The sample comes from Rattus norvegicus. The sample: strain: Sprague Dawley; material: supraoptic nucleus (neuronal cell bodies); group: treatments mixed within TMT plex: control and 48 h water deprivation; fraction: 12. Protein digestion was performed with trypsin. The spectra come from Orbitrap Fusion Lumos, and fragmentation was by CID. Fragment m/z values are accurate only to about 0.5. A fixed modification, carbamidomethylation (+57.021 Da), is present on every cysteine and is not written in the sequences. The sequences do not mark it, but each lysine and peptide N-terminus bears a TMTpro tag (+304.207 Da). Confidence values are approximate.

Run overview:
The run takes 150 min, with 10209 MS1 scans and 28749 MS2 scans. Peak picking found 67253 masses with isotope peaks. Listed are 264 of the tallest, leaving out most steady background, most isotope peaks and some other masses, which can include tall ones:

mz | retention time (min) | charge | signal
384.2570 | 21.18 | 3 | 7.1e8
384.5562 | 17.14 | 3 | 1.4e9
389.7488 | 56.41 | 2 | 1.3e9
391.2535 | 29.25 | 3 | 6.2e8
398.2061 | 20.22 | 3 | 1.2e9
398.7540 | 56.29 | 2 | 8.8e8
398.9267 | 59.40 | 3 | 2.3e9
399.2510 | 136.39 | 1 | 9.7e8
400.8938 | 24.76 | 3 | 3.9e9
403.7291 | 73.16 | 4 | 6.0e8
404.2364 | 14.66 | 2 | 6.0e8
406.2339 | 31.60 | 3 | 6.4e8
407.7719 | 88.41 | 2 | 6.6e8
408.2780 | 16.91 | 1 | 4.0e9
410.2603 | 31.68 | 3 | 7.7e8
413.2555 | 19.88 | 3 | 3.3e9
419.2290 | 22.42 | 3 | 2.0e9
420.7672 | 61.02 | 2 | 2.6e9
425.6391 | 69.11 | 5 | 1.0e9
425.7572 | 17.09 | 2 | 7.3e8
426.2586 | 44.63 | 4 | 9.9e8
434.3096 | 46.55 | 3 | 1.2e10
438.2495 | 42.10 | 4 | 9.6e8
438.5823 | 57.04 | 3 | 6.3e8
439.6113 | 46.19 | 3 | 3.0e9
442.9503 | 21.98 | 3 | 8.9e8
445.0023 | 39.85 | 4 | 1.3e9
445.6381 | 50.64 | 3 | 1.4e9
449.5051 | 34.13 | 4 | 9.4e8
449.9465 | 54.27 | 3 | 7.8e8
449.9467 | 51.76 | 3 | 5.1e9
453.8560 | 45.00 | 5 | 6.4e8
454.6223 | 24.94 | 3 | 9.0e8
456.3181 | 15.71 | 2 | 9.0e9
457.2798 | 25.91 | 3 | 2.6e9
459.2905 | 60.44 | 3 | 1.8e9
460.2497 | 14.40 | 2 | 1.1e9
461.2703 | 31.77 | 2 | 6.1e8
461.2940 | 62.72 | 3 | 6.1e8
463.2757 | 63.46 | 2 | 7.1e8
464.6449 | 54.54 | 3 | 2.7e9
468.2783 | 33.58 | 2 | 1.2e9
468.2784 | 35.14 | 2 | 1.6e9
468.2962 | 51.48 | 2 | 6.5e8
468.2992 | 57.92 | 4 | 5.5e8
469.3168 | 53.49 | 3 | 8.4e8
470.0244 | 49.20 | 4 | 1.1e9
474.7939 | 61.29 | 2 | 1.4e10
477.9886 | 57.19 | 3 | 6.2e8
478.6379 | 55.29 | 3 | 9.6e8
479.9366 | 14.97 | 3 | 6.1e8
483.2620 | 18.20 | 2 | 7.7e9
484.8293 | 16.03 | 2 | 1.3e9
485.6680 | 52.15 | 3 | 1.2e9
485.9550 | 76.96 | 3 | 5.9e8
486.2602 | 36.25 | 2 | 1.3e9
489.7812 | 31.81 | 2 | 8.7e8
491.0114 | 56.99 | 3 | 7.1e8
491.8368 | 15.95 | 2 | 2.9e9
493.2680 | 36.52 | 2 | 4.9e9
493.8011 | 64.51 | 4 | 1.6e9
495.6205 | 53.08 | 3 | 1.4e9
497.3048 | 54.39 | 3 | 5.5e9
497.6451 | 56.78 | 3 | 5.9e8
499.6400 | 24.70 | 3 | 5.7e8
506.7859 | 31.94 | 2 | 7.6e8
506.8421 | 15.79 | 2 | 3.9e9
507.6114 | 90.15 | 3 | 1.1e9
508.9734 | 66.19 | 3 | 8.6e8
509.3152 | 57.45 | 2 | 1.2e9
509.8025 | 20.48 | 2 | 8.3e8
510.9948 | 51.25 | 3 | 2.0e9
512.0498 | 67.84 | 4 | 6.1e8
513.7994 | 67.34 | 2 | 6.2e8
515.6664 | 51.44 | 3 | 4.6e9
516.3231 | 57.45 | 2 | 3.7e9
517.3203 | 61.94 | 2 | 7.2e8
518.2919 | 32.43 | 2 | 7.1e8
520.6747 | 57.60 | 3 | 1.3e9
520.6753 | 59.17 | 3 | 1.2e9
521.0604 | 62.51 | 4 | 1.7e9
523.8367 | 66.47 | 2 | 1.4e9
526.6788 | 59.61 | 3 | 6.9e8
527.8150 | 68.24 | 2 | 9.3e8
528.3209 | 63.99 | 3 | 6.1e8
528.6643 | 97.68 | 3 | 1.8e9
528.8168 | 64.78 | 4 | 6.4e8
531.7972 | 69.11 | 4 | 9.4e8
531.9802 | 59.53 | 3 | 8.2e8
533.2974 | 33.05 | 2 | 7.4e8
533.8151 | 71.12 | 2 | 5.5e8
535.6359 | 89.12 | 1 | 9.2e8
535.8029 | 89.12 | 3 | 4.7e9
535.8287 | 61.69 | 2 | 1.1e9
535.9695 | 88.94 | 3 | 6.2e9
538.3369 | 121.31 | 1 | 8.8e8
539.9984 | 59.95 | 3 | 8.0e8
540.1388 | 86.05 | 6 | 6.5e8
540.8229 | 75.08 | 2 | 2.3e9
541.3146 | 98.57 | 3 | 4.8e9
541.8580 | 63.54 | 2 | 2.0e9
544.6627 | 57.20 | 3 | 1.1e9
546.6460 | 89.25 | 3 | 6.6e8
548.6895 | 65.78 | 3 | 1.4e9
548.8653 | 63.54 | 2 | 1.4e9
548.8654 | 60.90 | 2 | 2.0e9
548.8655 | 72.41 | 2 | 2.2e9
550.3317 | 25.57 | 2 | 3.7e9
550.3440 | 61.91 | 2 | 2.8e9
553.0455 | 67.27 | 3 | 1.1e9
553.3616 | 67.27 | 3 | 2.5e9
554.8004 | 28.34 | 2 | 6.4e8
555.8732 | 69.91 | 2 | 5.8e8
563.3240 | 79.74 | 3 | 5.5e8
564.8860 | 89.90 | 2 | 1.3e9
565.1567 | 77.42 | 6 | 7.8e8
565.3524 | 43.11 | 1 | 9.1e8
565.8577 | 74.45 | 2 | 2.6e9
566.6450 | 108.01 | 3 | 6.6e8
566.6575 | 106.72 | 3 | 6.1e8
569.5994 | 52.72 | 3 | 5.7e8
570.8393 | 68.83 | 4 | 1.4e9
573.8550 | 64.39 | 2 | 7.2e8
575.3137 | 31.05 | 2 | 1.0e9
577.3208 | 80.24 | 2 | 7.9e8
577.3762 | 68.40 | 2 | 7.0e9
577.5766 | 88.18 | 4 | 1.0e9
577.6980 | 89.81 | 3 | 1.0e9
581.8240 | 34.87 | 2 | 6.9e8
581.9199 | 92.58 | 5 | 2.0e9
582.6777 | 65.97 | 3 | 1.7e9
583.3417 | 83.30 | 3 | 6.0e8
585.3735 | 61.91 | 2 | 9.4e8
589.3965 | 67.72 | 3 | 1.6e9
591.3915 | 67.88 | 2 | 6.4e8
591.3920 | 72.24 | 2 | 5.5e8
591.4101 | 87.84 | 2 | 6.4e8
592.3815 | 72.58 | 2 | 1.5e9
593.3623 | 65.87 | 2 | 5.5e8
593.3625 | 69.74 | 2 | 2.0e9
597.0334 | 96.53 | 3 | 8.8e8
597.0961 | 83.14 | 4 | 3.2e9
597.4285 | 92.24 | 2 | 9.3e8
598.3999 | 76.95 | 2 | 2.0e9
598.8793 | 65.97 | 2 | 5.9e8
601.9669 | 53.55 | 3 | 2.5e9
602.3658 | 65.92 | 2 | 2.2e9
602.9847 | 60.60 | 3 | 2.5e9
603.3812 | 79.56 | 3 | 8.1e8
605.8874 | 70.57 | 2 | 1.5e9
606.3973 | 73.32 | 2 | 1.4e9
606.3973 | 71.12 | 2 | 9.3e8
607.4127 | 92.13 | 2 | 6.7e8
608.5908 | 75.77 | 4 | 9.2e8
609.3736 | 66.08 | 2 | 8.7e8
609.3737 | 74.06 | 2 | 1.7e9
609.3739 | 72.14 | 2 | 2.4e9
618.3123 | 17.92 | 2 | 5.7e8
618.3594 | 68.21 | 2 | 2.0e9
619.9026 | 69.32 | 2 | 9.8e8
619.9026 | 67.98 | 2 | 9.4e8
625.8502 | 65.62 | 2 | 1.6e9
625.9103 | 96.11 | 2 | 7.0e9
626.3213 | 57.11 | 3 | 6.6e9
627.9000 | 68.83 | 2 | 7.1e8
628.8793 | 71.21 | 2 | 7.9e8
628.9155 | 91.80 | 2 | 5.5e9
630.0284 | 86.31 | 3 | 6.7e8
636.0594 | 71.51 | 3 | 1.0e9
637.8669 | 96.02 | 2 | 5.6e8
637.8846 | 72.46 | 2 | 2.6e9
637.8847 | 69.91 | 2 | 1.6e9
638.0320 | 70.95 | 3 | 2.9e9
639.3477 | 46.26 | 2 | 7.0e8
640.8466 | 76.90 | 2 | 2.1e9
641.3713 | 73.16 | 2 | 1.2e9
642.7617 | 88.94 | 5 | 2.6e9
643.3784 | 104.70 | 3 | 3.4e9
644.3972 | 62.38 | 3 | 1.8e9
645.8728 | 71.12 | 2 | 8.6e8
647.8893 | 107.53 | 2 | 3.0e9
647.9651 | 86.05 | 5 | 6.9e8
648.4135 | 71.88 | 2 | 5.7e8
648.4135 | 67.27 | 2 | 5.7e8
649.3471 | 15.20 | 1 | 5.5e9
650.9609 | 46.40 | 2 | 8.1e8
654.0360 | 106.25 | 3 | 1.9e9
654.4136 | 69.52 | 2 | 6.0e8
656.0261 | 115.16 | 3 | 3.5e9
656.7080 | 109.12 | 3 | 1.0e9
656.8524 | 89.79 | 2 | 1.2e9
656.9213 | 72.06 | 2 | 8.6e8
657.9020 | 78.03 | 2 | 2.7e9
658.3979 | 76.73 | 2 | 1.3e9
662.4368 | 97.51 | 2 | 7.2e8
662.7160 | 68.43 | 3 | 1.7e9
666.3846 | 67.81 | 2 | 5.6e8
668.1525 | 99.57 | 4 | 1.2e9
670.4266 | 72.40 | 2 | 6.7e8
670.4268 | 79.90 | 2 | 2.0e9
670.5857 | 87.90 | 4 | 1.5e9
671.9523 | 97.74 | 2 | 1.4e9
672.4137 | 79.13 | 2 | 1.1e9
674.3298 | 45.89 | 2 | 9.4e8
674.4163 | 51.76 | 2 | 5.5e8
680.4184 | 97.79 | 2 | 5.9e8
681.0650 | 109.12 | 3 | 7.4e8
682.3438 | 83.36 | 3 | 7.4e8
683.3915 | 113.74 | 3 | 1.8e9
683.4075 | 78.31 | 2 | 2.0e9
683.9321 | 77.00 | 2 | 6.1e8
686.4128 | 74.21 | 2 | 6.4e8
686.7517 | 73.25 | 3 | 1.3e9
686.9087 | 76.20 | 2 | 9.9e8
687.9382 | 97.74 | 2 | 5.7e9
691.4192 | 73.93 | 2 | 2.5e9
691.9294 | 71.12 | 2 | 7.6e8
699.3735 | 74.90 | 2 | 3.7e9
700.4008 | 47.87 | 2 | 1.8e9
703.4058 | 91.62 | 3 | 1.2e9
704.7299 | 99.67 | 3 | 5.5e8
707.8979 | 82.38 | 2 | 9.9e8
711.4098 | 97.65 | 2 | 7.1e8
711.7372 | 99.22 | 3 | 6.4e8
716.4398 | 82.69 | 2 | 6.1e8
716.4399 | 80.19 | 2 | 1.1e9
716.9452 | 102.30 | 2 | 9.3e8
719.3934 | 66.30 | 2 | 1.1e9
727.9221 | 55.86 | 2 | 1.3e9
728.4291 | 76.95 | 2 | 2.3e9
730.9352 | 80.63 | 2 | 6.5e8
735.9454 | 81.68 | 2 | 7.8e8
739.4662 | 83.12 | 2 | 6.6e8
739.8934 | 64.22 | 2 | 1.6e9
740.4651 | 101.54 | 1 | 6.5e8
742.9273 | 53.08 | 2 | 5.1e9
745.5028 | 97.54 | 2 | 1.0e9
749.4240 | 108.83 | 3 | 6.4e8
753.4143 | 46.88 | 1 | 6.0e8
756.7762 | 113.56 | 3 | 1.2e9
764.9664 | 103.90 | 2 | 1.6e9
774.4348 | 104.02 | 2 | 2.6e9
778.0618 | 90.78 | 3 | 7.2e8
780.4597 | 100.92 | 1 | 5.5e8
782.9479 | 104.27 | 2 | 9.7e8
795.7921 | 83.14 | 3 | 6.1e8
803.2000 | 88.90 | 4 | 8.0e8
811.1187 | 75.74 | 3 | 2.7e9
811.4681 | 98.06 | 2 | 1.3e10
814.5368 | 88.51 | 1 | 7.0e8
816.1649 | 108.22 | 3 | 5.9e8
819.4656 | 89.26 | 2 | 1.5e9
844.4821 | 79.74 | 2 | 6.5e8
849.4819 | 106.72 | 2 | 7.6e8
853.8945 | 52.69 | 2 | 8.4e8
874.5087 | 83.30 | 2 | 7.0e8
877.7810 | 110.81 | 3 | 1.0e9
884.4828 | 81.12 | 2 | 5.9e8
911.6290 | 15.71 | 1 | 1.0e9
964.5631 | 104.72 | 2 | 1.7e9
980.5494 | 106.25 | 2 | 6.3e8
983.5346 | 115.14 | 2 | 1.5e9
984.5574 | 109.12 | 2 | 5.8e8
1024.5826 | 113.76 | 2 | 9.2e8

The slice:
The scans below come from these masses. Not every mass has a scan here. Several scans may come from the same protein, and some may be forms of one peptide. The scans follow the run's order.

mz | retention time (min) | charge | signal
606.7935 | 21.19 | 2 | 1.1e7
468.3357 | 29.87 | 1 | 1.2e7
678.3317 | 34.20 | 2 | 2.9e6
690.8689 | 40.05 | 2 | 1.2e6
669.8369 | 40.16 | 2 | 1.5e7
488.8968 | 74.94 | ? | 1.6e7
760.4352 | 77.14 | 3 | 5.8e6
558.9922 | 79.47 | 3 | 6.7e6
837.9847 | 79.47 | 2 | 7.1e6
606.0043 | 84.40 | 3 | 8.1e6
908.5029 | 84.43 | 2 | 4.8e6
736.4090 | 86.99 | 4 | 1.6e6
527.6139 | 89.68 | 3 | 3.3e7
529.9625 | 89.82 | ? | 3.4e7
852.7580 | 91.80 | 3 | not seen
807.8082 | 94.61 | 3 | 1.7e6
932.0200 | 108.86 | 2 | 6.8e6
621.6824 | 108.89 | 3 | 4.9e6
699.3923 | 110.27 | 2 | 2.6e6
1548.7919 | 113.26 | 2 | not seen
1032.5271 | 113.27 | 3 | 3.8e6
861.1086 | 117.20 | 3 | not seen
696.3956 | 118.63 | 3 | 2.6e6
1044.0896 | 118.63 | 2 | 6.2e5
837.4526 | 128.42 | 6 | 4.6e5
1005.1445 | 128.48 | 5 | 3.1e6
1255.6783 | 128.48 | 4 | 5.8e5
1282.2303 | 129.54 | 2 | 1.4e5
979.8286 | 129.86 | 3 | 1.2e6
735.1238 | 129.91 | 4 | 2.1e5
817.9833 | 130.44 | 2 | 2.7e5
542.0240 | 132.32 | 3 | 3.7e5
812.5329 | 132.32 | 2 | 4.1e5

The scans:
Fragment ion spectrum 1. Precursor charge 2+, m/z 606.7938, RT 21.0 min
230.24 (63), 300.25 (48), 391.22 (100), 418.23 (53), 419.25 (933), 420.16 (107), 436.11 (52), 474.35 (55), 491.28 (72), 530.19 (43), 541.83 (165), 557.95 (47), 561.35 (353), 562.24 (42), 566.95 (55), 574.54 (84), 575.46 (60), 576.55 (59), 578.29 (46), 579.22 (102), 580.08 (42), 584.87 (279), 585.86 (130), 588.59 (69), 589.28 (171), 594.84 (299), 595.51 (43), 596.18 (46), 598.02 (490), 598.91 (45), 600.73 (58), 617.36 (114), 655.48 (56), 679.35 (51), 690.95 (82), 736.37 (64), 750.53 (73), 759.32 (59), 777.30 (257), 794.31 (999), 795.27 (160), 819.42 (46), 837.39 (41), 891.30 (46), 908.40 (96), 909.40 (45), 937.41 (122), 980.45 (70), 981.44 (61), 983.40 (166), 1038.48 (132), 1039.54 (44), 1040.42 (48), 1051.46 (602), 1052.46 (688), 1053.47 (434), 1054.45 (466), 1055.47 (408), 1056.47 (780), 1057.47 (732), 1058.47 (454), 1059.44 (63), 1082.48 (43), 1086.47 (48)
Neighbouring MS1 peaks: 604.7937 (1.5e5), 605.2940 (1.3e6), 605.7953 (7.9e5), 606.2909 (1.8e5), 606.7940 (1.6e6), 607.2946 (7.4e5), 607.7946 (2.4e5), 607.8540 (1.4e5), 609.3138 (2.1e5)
What it could be:
#1 NPTCCTR: 0.95
From: Glypican 5 (Gpc5, A0ABK0LRH5)
Fragment assignments:
mz,ion
794.31,y6
419.25,b1
598.02,precursor-H2O 2+
777.30,b4 or y6-NH3
589.28,a3
795.27,y6 isotope
1038.48,b6
937.41,b5
617.36,b3
420.16,b1 isotope
579.22,y4-NH3
391.22,a1
759.32,b4-H2O
418.23,y3-H2O
436.11,y3
679.35,y5-H2O
596.18,y4
578.29,y4-H2O
1039.54,b6 isotope
580.08,y4-NH3 isotope

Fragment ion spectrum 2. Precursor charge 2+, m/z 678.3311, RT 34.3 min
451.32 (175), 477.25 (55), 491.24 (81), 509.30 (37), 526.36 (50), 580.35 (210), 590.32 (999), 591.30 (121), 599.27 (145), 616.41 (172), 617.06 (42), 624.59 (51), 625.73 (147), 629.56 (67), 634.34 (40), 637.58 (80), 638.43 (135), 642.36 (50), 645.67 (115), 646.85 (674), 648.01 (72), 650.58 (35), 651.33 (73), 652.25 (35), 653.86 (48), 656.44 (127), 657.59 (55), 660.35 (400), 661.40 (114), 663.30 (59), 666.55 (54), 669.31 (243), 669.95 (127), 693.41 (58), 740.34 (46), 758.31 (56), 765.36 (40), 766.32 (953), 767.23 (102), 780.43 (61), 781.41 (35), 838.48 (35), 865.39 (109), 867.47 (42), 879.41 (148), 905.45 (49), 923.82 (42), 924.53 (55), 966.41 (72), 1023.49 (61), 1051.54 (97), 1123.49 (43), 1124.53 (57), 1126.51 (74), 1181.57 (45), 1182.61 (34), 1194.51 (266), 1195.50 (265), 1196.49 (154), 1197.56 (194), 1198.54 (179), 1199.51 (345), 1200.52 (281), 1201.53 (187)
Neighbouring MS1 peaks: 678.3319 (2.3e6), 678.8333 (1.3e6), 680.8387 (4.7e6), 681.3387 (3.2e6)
What it could be:
#1 GECDISGTGR: 0.99
From: Phospholipid phosphatase-related protein type 4 (Plppr4, Q7TMB7)
Fragment assignments:
mz,ion
590.32,y6
766.32,b4
669.31,precursor-H2O 2+
879.41,b5
591.30,y6 isotope
865.39,y8
767.23,b4 isotope
491.24,b2
651.33,b3
966.41,b6
1023.49,b7
1124.53,b8
477.25,y5
1181.57,b9
652.25,b3 isotope
1182.61,b9 isotope

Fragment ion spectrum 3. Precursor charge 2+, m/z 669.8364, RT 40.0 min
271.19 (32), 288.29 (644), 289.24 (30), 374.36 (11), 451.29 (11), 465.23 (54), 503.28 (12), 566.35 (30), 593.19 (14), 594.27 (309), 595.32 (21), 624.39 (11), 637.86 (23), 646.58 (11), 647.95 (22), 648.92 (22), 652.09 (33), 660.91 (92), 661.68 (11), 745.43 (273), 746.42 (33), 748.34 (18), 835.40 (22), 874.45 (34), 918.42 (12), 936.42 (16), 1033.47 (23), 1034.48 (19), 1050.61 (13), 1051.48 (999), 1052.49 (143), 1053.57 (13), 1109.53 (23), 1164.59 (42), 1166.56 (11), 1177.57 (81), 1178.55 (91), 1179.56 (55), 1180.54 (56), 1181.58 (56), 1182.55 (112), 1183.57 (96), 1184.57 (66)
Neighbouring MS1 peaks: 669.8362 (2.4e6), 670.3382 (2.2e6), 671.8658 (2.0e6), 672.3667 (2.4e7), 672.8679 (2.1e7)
What it could be:
#1 CEPGSTDLR: 0.99
From: SH3-containing GRB2-like protein 3-interacting protein 1 (Sgip1, P0DJJ3)
Fragment assignments:
mz,ion
1051.48,b7
288.29,y2
594.27,b2
745.43,y7
1052.49,b7 isotope
660.91,precursor-H2O 2+
465.23,b1
1164.59,b8
874.45,y8
746.42,y7 isotope
271.19,y2-NH3
566.35,a2
1033.47,b7-H2O
835.40,b5
595.32,b2 isotope
748.34,b4
936.42,b6
918.42,b6-H2O

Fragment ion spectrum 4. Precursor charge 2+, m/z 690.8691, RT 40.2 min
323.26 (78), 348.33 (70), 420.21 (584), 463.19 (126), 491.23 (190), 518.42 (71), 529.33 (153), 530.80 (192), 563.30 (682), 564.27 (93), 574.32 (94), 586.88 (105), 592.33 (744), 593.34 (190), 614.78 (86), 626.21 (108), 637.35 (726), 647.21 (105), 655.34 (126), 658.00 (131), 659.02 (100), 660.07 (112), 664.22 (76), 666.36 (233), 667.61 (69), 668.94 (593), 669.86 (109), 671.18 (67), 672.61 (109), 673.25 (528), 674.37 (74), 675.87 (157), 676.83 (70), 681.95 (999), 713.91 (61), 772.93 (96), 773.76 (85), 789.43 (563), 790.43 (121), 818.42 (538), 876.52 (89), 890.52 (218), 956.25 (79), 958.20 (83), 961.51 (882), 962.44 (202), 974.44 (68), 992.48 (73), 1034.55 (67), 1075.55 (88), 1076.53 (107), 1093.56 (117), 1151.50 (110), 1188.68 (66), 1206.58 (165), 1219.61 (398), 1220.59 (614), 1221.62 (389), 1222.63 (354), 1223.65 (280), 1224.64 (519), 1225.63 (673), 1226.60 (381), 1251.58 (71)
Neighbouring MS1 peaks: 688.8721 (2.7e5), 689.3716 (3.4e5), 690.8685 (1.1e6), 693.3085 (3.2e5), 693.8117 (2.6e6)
What it could be:
#1 DATPESSTLR: 0.99
From: Formin homology 2 domain containing 3 (Fhod3, F1LRX2)
Fragment assignments:
mz,ion
681.95,precursor-H2O 2+
961.51,y9
592.33,b3
563.30,y5
420.21,b1
789.43,y7
818.42,b5
890.52,y8
962.44,y9 isotope
593.34,b3 isotope
491.23,b2
1206.58,b9
463.19,a2
790.43,y7 isotope
1093.56,b8
574.32,b3-H2O
1075.55,b8-H2O
992.48,b7
974.44,b7-H2O
1188.68,b9-H2O

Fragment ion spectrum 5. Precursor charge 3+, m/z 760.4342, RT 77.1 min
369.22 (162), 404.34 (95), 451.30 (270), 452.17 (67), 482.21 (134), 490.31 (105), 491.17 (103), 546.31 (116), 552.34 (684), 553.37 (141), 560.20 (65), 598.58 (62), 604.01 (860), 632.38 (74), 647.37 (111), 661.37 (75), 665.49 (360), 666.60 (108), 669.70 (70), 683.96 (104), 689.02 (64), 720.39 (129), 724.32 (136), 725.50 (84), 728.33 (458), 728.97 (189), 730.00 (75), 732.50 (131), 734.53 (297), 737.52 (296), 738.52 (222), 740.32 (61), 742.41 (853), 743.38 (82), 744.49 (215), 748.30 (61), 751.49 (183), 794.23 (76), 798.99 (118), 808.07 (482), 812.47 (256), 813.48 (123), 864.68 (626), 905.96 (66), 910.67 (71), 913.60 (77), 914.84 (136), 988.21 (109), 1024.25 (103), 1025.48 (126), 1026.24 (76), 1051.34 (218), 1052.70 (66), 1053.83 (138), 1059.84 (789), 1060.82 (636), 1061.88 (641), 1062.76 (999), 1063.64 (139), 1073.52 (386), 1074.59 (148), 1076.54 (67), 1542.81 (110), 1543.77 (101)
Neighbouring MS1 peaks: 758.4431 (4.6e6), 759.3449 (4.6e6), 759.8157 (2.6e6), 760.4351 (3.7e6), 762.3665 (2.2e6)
What it could be:
#1 KPEQDCTFITK: 0.99
From: Dipeptidyl peptidase 4 (Dpp4, A0ABK0LYN6)
Fragment assignments:
mz,ion
604.01,b5 2+
552.34,y2
864.68,b9 2+
808.07,b8 2+
1073.52,y6
665.49,y3
734.53,b7 2+
737.52,b1
451.30,y1
812.47,y4
369.22,b1 2+
553.37,y2 isotope
914.84,b10 2+
482.21,b3 2+
813.48,y4 isotope
798.99,b8-H2O 2+
546.31,b4 2+
647.37,y3-H2O
1542.81,y10
666.60,y3 isotope
683.96,b6 2+
1543.77,y10 isotope
913.60,y5
452.17,y1 isotope
905.96,b10-H2O 2+

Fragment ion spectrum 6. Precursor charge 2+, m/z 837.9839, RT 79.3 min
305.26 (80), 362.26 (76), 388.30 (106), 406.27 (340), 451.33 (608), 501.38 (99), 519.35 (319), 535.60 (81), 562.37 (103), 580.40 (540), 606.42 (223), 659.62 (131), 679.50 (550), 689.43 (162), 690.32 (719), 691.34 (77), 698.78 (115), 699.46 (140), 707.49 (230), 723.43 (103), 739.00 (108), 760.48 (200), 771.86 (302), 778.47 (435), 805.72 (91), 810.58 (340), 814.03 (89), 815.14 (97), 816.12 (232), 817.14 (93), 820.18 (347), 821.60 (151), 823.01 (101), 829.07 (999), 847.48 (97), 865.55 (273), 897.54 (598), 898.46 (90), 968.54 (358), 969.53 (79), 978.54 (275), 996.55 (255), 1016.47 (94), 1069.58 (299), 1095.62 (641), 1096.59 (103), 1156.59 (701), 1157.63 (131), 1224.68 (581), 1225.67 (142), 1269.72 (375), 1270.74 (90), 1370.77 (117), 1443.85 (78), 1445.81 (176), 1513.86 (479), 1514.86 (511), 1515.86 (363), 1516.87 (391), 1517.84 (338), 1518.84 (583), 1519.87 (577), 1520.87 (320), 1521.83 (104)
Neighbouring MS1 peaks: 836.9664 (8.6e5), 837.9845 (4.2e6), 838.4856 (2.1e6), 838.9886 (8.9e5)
What it could be:
#1 TISTASMVEK: 0.99
From: Heat shock protein 105 kDa (Hsph1, Q66HA8)
Fragment assignments:
mz,ion
829.07,precursor-H2O 2+
1156.59,y8
1095.62,b8
451.33,y1
897.54,y5
1224.68,b9
679.50,y3
580.40,y2
778.47,b5
1269.72,y9
968.54,y6
406.27,b1
810.58,y4
519.35,b2
1069.58,y7
978.54,b7-H2O
865.55,b6
996.55,b7
707.49,b4
606.42,b3
760.48,b5-H2O
689.43,b4-H2O
1225.67,b9 isotope
1157.63,y8 isotope
1096.59,b8 isotope
562.37,y2-H2O
501.38,b2-H2O
847.48,b6-H2O
1270.74,y9 isotope
898.46,y5 isotope
535.60,y7 2+
969.53,y6 isotope

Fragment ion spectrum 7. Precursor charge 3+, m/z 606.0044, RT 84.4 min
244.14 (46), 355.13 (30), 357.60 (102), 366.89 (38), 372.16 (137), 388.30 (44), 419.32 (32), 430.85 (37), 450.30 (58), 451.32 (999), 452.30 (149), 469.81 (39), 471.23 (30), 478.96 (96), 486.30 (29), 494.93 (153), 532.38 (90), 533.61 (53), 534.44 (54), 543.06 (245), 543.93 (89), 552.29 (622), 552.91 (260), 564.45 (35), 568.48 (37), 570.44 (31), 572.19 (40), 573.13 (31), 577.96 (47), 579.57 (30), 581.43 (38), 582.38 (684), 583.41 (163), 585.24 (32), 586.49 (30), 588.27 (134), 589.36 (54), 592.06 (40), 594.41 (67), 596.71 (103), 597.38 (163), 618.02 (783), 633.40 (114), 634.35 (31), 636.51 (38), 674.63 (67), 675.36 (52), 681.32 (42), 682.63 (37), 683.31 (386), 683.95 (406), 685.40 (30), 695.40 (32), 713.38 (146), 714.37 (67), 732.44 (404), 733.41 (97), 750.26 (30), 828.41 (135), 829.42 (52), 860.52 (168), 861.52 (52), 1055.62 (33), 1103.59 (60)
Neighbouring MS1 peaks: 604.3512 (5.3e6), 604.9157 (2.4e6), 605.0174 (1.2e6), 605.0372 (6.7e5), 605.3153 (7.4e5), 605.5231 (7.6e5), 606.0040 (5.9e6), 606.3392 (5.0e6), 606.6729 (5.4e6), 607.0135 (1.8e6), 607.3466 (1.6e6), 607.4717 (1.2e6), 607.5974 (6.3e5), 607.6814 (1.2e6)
What it could be:
#1 NLTVQQDMMK: 0.99
From: Hydroxyacylglutathione hydrolase, mitochondrial (Hagh, A6HCX7)
Fragment assignments:
mz,ion
451.32,y1
618.02,b8 2+
582.38,y2
552.29,b7 2+
732.44,b4
683.31,b9 2+
543.06,y6 2+
860.52,b5
583.41,y2 isotope
494.93,b6 2+
452.30,y1 isotope
713.38,y3
828.41,y4
633.40,b3
733.41,b4 isotope
478.96,y5 2+
532.38,b2
1103.59,b7
829.42,y4 isotope
861.52,b5 isotope
430.85,b5 2+
695.40,y3-H2O
419.32,b1
634.35,b3 isotope

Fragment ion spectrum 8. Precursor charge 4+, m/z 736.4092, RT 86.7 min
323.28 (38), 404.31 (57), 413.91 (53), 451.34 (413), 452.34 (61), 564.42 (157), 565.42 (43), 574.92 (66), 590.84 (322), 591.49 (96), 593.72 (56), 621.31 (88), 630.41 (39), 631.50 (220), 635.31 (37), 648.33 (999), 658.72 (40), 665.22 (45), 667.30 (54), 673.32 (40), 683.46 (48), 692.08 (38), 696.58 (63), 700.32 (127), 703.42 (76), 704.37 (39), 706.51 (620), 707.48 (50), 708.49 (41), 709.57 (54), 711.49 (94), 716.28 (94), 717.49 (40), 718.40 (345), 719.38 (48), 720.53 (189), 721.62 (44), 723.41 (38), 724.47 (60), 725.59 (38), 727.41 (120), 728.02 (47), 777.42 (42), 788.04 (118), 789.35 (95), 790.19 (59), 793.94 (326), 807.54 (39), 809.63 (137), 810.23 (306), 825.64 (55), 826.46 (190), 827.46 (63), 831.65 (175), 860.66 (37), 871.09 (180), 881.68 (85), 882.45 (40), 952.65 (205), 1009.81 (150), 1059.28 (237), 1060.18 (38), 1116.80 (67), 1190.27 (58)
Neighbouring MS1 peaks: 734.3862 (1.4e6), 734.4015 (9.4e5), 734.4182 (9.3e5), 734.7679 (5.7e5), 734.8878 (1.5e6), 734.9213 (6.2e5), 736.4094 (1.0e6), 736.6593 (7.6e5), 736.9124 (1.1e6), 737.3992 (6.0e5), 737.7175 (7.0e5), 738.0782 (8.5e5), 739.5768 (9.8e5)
What it could be:
#1 VSEQKPQATYYNVDM[Oxidation]LK: 0.99
From: SH3-containing GRB2-like protein 3-interacting protein 1 (Sgip1, P0DJJ3)
Fragment assignments:
mz,ion
451.34,y1
590.84,b5 2+
1059.28,b13 2+
952.65,b11 2+
826.46,y4
720.53,a4
871.09,b10 2+
564.42,y2
1009.81,b12 2+
789.35,b9 2+
711.49,y3
1116.80,b14 2+
827.46,y4 isotope
452.34,y1 isotope
1190.27,b15 2+
404.31,b1
683.46,y8 2+
565.42,y2 isotope

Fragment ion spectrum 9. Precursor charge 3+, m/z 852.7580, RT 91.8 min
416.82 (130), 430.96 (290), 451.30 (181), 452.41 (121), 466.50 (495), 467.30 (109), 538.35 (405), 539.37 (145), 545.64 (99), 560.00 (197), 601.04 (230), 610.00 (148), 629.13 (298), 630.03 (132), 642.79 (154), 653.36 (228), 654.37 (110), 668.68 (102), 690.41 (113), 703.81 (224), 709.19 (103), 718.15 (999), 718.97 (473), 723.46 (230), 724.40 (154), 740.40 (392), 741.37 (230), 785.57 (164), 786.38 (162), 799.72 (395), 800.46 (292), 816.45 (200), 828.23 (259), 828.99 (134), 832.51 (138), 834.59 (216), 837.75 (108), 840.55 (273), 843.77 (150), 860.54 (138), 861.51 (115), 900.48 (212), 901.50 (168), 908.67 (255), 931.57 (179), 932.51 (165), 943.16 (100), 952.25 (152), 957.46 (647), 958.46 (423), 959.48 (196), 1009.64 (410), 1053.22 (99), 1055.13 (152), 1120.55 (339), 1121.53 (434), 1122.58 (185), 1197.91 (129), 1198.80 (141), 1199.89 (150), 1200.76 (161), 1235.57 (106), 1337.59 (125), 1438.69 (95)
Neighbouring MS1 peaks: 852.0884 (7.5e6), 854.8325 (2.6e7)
What it could be: unidentified

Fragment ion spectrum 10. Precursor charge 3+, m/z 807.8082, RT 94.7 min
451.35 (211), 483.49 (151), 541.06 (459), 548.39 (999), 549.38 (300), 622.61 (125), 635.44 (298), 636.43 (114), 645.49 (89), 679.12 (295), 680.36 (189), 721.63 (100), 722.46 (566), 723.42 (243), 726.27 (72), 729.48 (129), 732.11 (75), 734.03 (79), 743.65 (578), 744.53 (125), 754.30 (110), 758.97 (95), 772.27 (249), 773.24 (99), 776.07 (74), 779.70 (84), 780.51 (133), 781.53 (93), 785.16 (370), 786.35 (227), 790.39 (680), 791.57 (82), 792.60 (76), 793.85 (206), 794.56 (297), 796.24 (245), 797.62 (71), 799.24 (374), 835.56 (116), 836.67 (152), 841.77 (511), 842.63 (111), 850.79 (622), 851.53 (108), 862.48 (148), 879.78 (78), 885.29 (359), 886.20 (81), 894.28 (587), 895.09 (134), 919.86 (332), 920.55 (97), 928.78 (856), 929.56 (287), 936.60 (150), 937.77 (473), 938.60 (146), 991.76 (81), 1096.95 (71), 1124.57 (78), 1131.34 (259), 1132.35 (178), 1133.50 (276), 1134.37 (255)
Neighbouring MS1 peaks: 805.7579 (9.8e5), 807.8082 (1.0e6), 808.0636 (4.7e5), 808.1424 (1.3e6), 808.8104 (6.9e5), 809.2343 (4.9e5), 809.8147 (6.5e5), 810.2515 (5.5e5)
What it could be:
#1 IKDDYLETLSSPK: 0.99
From: SH3-containing GRB2-like protein 3-interacting protein 1 (Sgip1, P0DJJ3)
Fragment assignments:
mz,ion
548.39,y2
928.78,b11-H2O 2+
850.79,b9 2+ or b2
894.28,b10 2+
743.65,b7 2+
722.46,y4
937.77,b11 2+ or a3
541.06,b4 2+
785.16,b8-H2O 2+
549.38,y2 isotope
635.44,y3
679.12,b6 2+
723.42,y4 isotope
451.35,y1
793.85,b8 2+
483.49,b3 2+
936.60,y6
622.61,b5 2+
835.56,y5
636.43,y3 isotope

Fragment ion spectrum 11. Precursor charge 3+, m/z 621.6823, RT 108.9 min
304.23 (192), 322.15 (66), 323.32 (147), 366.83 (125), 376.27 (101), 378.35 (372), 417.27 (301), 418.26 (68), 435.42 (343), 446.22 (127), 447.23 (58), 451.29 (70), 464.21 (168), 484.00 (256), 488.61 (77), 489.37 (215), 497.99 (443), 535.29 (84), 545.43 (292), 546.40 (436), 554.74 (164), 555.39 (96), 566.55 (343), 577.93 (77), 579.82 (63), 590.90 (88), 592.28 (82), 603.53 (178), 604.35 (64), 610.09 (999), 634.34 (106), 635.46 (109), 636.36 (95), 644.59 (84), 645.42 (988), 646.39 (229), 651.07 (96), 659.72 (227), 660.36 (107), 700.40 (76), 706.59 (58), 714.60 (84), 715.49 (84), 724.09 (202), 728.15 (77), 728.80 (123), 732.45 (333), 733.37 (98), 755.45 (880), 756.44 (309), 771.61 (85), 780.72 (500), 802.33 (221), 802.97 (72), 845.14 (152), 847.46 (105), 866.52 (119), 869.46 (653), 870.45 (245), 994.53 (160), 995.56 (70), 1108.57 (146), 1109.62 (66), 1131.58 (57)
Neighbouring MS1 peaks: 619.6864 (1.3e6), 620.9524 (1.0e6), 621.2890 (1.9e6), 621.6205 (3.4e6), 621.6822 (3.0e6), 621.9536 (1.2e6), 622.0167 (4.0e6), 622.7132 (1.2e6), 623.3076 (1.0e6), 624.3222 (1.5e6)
What it could be:
#1 AIGVSN[Deamidated]FNPLQIER: 0.98
From: Aldo-keto reductase family 1 member B1 (Akr1b1, P07943)
Fragment assignments:
mz,ion
610.09,y10 2+
645.42,b4
755.45,y6
869.46,y7
780.72,b12 2+
497.99,b7 2+
546.40,b3
378.35,y6 2+
435.42,y7 2+
566.55,y9 2+
732.45,b5
756.44,y6 isotope
417.27,y3
545.43,y4
870.45,y7 isotope
646.39,b4 isotope
489.37,b2
724.09,b11 2+
304.23,y2
603.53,b9 2+
554.74,b8 2+
994.53,b7
845.14,b13 2+
1108.57,b8
660.36,b10 2+
847.46,b6
376.27,b1
733.37,b5 isotope
651.07,b10-H2O 2+ or y11-NH3 2+
771.61,b12-H2O 2+
995.56,b7 isotope
418.26,y3 isotope
1109.62,b8 isotope
1131.58,y9

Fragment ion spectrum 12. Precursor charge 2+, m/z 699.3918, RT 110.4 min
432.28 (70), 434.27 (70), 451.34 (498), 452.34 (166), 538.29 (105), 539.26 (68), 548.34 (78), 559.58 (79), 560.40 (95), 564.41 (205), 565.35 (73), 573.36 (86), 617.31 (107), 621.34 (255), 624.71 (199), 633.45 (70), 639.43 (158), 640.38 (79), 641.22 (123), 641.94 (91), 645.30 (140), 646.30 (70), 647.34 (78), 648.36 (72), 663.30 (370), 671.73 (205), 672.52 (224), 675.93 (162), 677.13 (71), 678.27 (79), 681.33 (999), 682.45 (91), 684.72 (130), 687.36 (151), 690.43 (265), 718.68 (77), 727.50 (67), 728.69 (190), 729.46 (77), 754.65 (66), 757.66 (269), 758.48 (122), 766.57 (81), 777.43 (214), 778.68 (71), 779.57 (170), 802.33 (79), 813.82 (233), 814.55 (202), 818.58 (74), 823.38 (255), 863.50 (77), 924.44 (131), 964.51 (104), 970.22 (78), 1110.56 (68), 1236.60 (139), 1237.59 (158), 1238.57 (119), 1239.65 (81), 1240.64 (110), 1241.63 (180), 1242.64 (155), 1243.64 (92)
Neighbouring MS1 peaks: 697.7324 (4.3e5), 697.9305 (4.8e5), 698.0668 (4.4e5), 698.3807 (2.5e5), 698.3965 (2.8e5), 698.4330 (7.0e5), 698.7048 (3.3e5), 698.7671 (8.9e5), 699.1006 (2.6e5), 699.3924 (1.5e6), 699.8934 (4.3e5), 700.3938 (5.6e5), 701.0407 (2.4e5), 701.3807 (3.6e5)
What it could be:
#1 ETLEFWLR: 0.90
From: Protein arginine methyltransferase 9 (Prmt9, A0A8I6AMT6)
Fragment assignments:
mz,ion
690.43,precursor-H2O 2+
621.34,y4
777.43,b4
924.44,b5
964.51,y7
863.50,y6
434.27,b1
432.28,y6 2+
1110.56,b6

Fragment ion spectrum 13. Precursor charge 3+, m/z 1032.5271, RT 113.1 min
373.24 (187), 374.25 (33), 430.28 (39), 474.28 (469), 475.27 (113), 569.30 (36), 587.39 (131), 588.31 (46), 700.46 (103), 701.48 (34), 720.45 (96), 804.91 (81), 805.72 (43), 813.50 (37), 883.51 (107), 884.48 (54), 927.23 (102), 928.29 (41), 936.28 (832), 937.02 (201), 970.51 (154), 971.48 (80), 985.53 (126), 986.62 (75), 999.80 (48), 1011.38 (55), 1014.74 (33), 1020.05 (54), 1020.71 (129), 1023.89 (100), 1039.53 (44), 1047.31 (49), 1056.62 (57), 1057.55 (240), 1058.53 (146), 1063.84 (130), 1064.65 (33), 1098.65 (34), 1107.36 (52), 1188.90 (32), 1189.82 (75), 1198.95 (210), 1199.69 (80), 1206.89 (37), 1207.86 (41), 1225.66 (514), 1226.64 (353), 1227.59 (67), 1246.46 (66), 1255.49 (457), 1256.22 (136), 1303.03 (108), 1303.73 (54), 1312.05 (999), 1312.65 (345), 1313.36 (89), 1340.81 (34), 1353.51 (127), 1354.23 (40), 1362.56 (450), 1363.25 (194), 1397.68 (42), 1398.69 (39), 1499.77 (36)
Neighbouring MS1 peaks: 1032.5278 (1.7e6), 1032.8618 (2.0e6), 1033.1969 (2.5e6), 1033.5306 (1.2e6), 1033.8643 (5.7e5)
What it could be:
#1 SSLQYSSPAPGGCGDQTLGDLLLTPTR: 0.99
From: Trifunctional purine biosynthetic protein adenosine-3 (Gart, A6JLG8)
Fragment assignments:
mz,ion
1312.05,b23 2+
936.28,y18 2+
1225.66,b9
474.28,y4
1255.49,b22 2+
1362.56,b24 2+
1226.64,b9 isotope
1057.55,b7
1198.95,b21 2+
373.24,y3
970.51,b6
1058.53,b7 isotope
587.39,y5
1063.84,y21 2+
985.53,y9
475.27,y4 isotope
883.51,b5
700.46,y6
927.23,y18-H2O 2+
720.45,b4
1199.69,y11
986.62,y9 isotope
1020.05,y20 2+
884.48,b5 isotope
588.31,y5 isotope
1039.53,b7-H2O
813.50,y7
569.30,y5-H2O
1499.77,y14
1098.65,y10
701.48,y6 isotope
374.25,y3 isotope

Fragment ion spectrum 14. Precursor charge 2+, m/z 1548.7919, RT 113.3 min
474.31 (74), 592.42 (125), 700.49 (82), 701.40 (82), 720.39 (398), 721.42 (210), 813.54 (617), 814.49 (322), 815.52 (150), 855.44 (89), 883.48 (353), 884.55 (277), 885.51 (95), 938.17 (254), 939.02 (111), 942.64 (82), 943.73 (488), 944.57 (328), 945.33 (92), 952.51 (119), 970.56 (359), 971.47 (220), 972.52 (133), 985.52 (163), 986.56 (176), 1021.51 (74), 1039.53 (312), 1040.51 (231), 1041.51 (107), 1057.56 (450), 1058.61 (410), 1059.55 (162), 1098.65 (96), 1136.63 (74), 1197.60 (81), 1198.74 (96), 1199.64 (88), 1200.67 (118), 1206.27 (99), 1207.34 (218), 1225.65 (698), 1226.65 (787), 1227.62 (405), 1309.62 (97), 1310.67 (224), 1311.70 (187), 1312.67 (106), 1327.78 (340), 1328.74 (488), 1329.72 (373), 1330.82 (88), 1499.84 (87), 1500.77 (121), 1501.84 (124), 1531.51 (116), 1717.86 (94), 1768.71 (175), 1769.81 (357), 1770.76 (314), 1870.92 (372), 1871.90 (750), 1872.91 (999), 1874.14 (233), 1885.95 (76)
What it could be:
#1 SSLQYSSPAPGGCGDQTLGDLLLTPTR with an M+1 precursor: 0.99
From: Trifunctional purine biosynthetic protein adenosine-3 (Gart, A6JLG8)
Fragment assignments:
mz,ion
1225.65,b9
813.54,y7
1057.56,b7
720.39,b4
1870.92,y18
970.56,b6
883.48,b5
1327.78,y12
814.49,y7 isotope
1039.53,b7-H2O
1310.67,y12-NH3
971.47,b6 isotope
721.42,b4 isotope
1311.70,y12-NH3 isotope
1768.71,b15
985.52,y9
592.42,b3
952.51,b6-H2O
1309.62,y25 2+ or y12-H2O
1098.65,y10
855.44,a5
1499.84,y14
700.49,y6
1197.60,a9
1136.63,b8-H2O
474.31,y4

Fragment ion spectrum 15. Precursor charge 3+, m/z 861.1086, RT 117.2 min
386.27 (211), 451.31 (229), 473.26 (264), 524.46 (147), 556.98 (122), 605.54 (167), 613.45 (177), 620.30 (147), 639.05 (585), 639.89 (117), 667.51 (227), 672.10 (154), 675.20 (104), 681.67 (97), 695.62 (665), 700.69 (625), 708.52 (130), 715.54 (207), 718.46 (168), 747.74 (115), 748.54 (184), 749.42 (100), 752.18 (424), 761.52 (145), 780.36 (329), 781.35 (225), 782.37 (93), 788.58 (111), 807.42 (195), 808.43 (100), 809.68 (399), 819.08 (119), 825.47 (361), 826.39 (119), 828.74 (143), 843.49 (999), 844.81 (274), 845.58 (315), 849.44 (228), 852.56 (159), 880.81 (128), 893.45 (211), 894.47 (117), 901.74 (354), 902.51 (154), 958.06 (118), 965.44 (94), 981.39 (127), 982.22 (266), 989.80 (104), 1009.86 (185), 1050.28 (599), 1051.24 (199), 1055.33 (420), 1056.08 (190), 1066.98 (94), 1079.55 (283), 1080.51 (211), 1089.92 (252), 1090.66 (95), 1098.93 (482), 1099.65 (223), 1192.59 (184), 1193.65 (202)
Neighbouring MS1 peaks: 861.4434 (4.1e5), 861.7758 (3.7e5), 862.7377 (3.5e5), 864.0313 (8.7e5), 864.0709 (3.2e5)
What it could be:
#1 HLYTLDGGDIIN[Deamidated]ALCFSPNR: 0.90
From: Small ribosomal subunit protein RACK1 (Rack1, P63245)
Fragment assignments:
mz,ion
695.62,b10 2+
639.05,b9 2+
1098.93,b17 2+
752.18,b11 2+
1055.33,b16 2+
809.68,b12 2+
825.47,y15 2+
901.74,b14 2+
780.36,y6
1079.55,y9
473.26,y4
893.45,y7
386.27,y3
1080.51,y9 isotope
1192.59,y10
718.46,b3
620.30,y5
524.46,b6 2+
894.47,y7 isotope

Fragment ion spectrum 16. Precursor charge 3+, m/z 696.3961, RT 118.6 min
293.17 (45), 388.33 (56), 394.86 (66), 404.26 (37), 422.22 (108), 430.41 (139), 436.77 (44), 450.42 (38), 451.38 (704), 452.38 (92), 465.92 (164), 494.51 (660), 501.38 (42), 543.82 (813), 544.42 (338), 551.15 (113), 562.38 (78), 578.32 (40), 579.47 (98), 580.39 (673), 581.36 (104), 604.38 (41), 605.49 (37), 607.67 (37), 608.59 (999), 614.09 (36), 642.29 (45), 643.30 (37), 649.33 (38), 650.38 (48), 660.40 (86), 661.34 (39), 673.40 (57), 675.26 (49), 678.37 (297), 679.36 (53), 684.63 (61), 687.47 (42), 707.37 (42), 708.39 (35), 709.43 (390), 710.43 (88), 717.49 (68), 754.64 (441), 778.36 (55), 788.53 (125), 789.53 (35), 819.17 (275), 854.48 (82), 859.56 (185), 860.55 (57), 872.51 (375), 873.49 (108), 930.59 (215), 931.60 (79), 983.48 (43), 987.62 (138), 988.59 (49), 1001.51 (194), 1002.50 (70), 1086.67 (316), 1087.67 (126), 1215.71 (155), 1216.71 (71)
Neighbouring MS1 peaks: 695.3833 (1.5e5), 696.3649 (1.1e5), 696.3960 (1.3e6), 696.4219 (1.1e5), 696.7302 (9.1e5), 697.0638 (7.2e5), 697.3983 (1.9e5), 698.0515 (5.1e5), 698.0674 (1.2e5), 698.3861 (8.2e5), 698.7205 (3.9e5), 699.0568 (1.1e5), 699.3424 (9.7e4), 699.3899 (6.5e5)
What it could be:
#1 WLLAAAGVEYEEK: 0.99
From: Glutathione S-transferase A6 (Gsta6, Q6AXY0)
Fragment assignments:
mz,ion
608.59,b9 2+
543.82,b8 2+
451.38,y1
580.39,y2
494.51,b7 2+
754.64,b11 2+
709.43,y3
872.51,y4
1086.67,b8
819.17,b12 2+
930.59,b6
1001.51,y5
859.56,b5
465.92,b6 2+
1215.71,b9
430.41,b5 2+
987.62,b7
1087.67,b8 isotope
788.53,b4
551.15,y6 2+
873.49,y4 isotope
581.36,y2 isotope
579.47,y7 2+
452.38,y1 isotope
710.43,y3 isotope
854.48,y4-H2O
931.60,b6 isotope
562.38,y2-H2O
1216.71,b9 isotope
1002.50,y5 isotope
717.49,b3
860.55,b5 isotope
988.59,b7 isotope
650.38,y9 2+
436.77,y4 2+
983.48,y5-H2O
501.38,y5 2+
604.38,b2
789.53,b4 isotope

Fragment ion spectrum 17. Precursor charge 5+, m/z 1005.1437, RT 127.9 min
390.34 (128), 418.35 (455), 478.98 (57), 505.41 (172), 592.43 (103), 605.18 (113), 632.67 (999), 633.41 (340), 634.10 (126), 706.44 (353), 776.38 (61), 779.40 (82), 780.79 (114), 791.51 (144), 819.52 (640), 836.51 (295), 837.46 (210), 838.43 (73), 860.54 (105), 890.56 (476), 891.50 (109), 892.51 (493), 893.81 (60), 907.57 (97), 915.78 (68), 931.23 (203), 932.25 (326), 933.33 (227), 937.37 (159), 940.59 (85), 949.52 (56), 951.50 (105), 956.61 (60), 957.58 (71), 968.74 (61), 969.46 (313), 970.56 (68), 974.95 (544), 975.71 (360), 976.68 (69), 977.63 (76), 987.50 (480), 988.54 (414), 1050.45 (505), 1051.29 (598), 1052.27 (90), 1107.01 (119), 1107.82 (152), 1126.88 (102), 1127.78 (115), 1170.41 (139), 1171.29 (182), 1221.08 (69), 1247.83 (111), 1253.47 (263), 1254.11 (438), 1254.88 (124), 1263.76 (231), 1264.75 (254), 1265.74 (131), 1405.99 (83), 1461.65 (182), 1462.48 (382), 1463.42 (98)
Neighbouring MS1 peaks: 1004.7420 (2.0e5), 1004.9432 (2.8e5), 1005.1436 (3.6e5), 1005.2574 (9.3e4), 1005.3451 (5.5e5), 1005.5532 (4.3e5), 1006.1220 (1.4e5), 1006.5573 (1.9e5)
What it could be:
#1 SQQQKPEEEAVSSSQSPAATEIPGPLGSDLVPPLPFFNK with an M+2 precursor: 0.70
#2 SQQQKPEEEAVSSSQSPAATEIPGPLGSDLVPPLPFFN[Deamidated]K with an M+1 precursor: 0.15
From: Reticulon-1 (Rtn1, Q64548)
Fragment assignments (best match):
mz,ion
632.67,y8 2+
1254.11,b18 2+
932.25,b11 2+
1263.76,y8
1171.29,y19 2+
1461.65,b22 2+
1170.41,b16 2+
605.18,b5 2+
1126.88,b15 2+
776.38,b4
956.61,y5
478.98,y5 2+

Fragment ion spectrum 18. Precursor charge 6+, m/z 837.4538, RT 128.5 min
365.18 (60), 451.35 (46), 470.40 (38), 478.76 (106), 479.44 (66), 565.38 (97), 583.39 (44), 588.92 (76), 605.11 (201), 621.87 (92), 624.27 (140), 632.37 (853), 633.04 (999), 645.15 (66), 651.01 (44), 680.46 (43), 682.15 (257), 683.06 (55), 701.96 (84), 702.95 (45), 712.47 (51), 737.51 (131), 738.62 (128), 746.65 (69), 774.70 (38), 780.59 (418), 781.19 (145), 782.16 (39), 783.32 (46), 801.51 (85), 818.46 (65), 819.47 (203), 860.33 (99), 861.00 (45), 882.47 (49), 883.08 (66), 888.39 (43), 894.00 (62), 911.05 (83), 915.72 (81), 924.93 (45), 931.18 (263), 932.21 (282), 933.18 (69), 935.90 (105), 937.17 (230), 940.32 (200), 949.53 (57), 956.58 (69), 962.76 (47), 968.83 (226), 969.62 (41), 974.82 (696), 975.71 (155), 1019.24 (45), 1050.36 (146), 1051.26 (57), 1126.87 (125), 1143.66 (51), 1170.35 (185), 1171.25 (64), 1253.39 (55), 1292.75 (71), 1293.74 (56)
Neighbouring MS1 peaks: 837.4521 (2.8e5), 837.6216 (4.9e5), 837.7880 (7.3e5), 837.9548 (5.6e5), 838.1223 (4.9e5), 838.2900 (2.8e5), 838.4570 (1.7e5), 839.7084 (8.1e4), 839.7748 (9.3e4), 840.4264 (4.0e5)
What it could be:
#1 SQQQKPEEEAVSSSQSPAATEIPGPLGSDLVPPLPFFNK: 0.99
From: Reticulon-1 (Rtn1, Q64548)
Fragment assignments:
mz,ion
632.37,y8 2+
932.21,b11 2+
682.15,y9 2+
605.11,b5 2+
1170.35,b16 2+
1050.36,y17 2+
1126.87,b15 2+
478.76,y5 2+
565.38,y2
1292.75,y22 2+
956.58,y5
712.47,y3
882.47,b10 2+
451.35,y1
1019.24,b13 2+

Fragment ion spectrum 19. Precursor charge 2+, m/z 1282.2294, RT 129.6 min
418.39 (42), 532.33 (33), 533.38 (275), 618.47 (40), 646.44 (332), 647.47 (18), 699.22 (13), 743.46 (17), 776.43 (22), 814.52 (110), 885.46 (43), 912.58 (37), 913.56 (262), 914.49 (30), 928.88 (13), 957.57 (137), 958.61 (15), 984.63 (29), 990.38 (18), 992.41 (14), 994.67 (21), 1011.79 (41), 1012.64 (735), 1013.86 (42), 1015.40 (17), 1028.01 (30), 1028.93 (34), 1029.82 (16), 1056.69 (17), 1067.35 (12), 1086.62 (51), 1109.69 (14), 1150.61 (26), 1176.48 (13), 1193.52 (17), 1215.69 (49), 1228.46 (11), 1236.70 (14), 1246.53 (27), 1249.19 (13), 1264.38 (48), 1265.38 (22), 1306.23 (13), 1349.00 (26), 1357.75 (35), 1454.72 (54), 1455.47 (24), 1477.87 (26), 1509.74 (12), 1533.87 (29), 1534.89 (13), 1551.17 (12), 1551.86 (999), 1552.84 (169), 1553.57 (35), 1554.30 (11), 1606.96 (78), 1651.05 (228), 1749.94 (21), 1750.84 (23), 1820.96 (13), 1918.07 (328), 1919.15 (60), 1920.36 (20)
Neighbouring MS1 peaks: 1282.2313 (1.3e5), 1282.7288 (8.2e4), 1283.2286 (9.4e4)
What it could be:
#1 LDIPAVVPPAAEEPSFLQPLR: 0.99
From: Inactive rhomboid protein 1 (Rhbdf1, Q499S9)
Fragment assignments:
mz,ion
1551.86,y14
1012.64,b7
646.44,b3
1918.07,y18
533.38,b2
913.56,b6
1651.05,y15
1552.84,y14 isotope
957.57,y8
814.52,b5
1606.96,b13
1919.15,y18 isotope
1454.72,y13
1086.62,y9
1215.69,y10
885.46,a6
418.39,b1
618.47,a3
1357.75,y12
914.49,b6 isotope
984.63,a7
1533.87,y14-H2O
1349.00,b11
1477.87,b12
1750.84,y16 isotope
776.43,y14 2+
1749.94,y16
994.67,b7-H2O
647.47,b3 isotope
743.46,b4
958.61,y8 isotope
1109.69,b8

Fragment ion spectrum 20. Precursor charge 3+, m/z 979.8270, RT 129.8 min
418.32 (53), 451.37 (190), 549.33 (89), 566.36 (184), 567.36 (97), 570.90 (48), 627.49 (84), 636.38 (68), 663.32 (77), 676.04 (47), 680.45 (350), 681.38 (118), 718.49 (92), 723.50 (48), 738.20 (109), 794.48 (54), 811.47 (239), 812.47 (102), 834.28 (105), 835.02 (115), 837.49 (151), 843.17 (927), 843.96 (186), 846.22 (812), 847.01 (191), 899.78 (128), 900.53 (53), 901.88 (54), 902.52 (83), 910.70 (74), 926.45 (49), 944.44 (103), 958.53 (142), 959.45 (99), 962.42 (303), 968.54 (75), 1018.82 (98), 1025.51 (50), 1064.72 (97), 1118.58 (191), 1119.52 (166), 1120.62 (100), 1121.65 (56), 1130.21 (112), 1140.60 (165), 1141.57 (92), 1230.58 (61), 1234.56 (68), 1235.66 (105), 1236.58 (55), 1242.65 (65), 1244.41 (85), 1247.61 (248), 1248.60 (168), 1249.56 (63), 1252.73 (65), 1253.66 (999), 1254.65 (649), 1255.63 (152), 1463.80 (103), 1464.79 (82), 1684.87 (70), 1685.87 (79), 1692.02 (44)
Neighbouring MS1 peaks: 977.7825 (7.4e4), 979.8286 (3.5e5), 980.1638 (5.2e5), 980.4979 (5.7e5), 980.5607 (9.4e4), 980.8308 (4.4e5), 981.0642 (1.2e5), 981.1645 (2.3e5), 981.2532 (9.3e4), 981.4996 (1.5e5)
What it could be:
#1 LMSSNSTDLPLNIECFMNDK: 0.99
From: Heat shock protein 105 kDa (Hsph1, Q66HA8)
Fragment assignments:
mz,ion
1253.66,b9
843.17,y11 2+
846.22,b13 2+
1254.65,b9 isotope
680.45,y3
1247.61,y7
811.47,y4
1118.58,y6
451.37,y1
566.36,y2
1248.60,y7 isotope
1119.52,y6 isotope
1140.60,b8
837.49,b5
958.53,y5
899.78,y12 2+
681.38,y3 isotope
1463.80,b11
812.47,y4 isotope
959.45,y5 isotope
1141.57,b8 isotope
549.33,b2 or y2-NH3
1244.41,b19 2+
627.49,b9 2+
1464.79,b11 isotope
1685.87,y11 isotope
663.32,y3-NH3
910.70,b14 2+
1684.87,y11
636.38,b3
1230.58,y7-NH3
418.32,b1
1025.51,b7
570.90,b8 2+
676.04,b10 2+

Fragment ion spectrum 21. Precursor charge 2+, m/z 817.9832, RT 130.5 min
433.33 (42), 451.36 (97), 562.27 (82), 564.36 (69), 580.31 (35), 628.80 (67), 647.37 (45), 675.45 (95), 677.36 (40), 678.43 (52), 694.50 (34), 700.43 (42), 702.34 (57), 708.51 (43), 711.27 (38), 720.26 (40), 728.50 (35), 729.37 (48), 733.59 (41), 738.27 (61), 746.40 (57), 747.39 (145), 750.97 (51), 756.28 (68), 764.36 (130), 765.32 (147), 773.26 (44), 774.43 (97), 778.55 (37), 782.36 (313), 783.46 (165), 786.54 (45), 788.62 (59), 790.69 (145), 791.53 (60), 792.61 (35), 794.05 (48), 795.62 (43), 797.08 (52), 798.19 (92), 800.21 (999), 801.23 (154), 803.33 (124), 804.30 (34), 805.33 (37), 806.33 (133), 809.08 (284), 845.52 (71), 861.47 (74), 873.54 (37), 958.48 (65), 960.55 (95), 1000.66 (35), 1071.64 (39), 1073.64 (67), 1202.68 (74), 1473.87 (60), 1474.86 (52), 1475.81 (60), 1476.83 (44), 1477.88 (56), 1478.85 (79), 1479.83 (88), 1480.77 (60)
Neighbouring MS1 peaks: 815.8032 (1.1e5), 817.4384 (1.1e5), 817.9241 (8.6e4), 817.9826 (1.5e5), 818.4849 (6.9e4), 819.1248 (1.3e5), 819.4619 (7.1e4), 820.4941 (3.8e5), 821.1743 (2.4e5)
What it could be:
#1 QEIVALLNAFGR: 0.99
From: Endoplasmic reticulum oxidoreductase 1 beta (Ero1b, A0ABK0LSA5)
Fragment assignments:
mz,ion
809.08,precursor-H2O 2+
774.43,b4
675.45,b3
960.55,y9
562.27,b2
1202.68,y11
861.47,y8
845.52,b5
564.36,y5
1073.64,y10
958.48,b6
746.40,a4
647.37,a3
433.33,b1
677.36,y6
1071.64,b7

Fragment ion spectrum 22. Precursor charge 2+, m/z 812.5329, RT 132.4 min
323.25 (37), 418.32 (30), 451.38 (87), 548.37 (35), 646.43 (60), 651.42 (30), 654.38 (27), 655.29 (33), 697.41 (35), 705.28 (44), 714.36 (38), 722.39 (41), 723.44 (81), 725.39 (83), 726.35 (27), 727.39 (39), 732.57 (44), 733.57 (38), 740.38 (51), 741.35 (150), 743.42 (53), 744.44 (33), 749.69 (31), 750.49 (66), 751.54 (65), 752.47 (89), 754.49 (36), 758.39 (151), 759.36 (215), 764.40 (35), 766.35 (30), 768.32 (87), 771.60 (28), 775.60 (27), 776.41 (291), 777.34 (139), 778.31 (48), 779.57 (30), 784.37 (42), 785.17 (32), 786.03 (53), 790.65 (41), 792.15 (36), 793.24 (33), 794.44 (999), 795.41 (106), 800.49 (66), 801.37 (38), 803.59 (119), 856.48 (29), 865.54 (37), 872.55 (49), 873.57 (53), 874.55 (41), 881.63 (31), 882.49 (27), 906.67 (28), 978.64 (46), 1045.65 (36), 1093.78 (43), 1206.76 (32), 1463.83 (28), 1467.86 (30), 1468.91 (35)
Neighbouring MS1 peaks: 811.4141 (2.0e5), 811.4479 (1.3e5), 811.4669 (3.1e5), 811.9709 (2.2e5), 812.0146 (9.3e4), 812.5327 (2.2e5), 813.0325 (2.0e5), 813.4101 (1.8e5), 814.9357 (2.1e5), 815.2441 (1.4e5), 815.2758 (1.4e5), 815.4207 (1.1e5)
What it could be:
#1 ILDIITSLK: 0.99
From: Beta-hexosaminidase subunit beta (Hexb, Q6AXR4)
Fragment assignments:
mz,ion
759.36,b4
741.35,b4-H2O
803.59,precursor-H2O 2+
752.47,y4
451.38,y1
646.43,b3
872.55,b5
978.64,y6
1093.78,y7
865.54,y5
1206.76,y8
418.32,b1
651.42,y3

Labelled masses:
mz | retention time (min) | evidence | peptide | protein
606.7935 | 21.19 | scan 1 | NPTCCTR | Gpc5
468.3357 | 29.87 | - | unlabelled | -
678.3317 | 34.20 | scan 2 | GECDISGTGR | Plppr4
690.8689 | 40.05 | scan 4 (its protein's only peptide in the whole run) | DATPESSTLR | Fhod3 (rests on one peptide)
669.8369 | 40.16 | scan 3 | CEPGSTDLR | Sgip1
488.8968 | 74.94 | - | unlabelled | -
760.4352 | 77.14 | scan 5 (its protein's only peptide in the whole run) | KPEQDCTFITK | Dpp4 (rests on one peptide)
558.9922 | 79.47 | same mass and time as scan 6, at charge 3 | TISTASMVEK | Hsph1
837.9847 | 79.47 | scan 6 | TISTASMVEK | Hsph1
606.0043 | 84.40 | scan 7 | NLTVQQDMMK | Hagh
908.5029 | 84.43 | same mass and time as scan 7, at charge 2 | NLTVQQDMMK | Hagh
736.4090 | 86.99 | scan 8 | VSEQKPQATYYNVDM[Oxidation]LK | Sgip1
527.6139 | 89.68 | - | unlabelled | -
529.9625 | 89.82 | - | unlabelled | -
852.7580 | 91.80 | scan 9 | unlabelled | -
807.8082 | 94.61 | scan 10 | IKDDYLETLSSPK | Sgip1
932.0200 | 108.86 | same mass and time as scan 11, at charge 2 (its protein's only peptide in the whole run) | AIGVSN[Deamidated]FNPLQIER | Akr1b1 (rests on one peptide)
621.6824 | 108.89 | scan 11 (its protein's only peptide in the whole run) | AIGVSN[Deamidated]FNPLQIER | Akr1b1 (rests on one peptide)
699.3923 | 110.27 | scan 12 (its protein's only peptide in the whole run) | ETLEFWLR | Prmt9 (rests on one peptide)
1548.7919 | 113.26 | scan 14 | SSLQYSSPAPGGCGDQTLGDLLLTPTR with an M+1 precursor | Gart
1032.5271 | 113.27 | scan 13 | SSLQYSSPAPGGCGDQTLGDLLLTPTR | Gart
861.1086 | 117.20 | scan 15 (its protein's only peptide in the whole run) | HLYTLDGGDIIN[Deamidated]ALCFSPNR | Rack1 (rests on one peptide)
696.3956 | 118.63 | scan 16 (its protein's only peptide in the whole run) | WLLAAAGVEYEEK | Gsta6 (rests on one peptide)
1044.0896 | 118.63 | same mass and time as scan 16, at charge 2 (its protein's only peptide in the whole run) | WLLAAAGVEYEEK | Gsta6 (rests on one peptide)
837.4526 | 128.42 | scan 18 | SQQQKPEEEAVSSSQSPAATEIPGPLGSDLVPPLPFFNK | Rtn1
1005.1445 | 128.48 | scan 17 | SQQQKPEEEAVSSSQSPAATEIPGPLGSDLVPPLPFFNK with an M+2 precursor (uncertain) | Rtn1
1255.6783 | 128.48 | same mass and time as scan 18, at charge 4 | SQQQKPEEEAVSSSQSPAATEIPGPLGSDLVPPLPFFNK | Rtn1
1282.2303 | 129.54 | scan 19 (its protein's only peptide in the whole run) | LDIPAVVPPAAEEPSFLQPLR | Rhbdf1 (rests on one peptide)
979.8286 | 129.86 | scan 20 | LMSSNSTDLPLNIECFMNDK | Hsph1
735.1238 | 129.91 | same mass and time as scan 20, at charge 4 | LMSSNSTDLPLNIECFMNDK | Hsph1
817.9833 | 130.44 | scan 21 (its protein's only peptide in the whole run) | QEIVALLNAFGR | Ero1b (rests on one peptide)
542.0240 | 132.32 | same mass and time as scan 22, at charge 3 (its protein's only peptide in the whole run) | ILDIITSLK | Hexb (rests on one peptide)
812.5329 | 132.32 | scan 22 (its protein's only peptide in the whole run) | ILDIITSLK | Hexb (rests on one peptide)

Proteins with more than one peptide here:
- Scans 3, 8 and 10: 3 peptides of SH3-containing GRB2-like protein 3-interacting protein 1 (Sgip1, P0DJJ3). These scans cover residues 388-400, 658-674 and 695-703 of its 827 residues.
- Scans 6 and 20: 2 peptides of Heat shock protein 105 kDa (Hsph1, Q66HA8). These scans cover residues 276-295 and 491-500 of its 858 residues.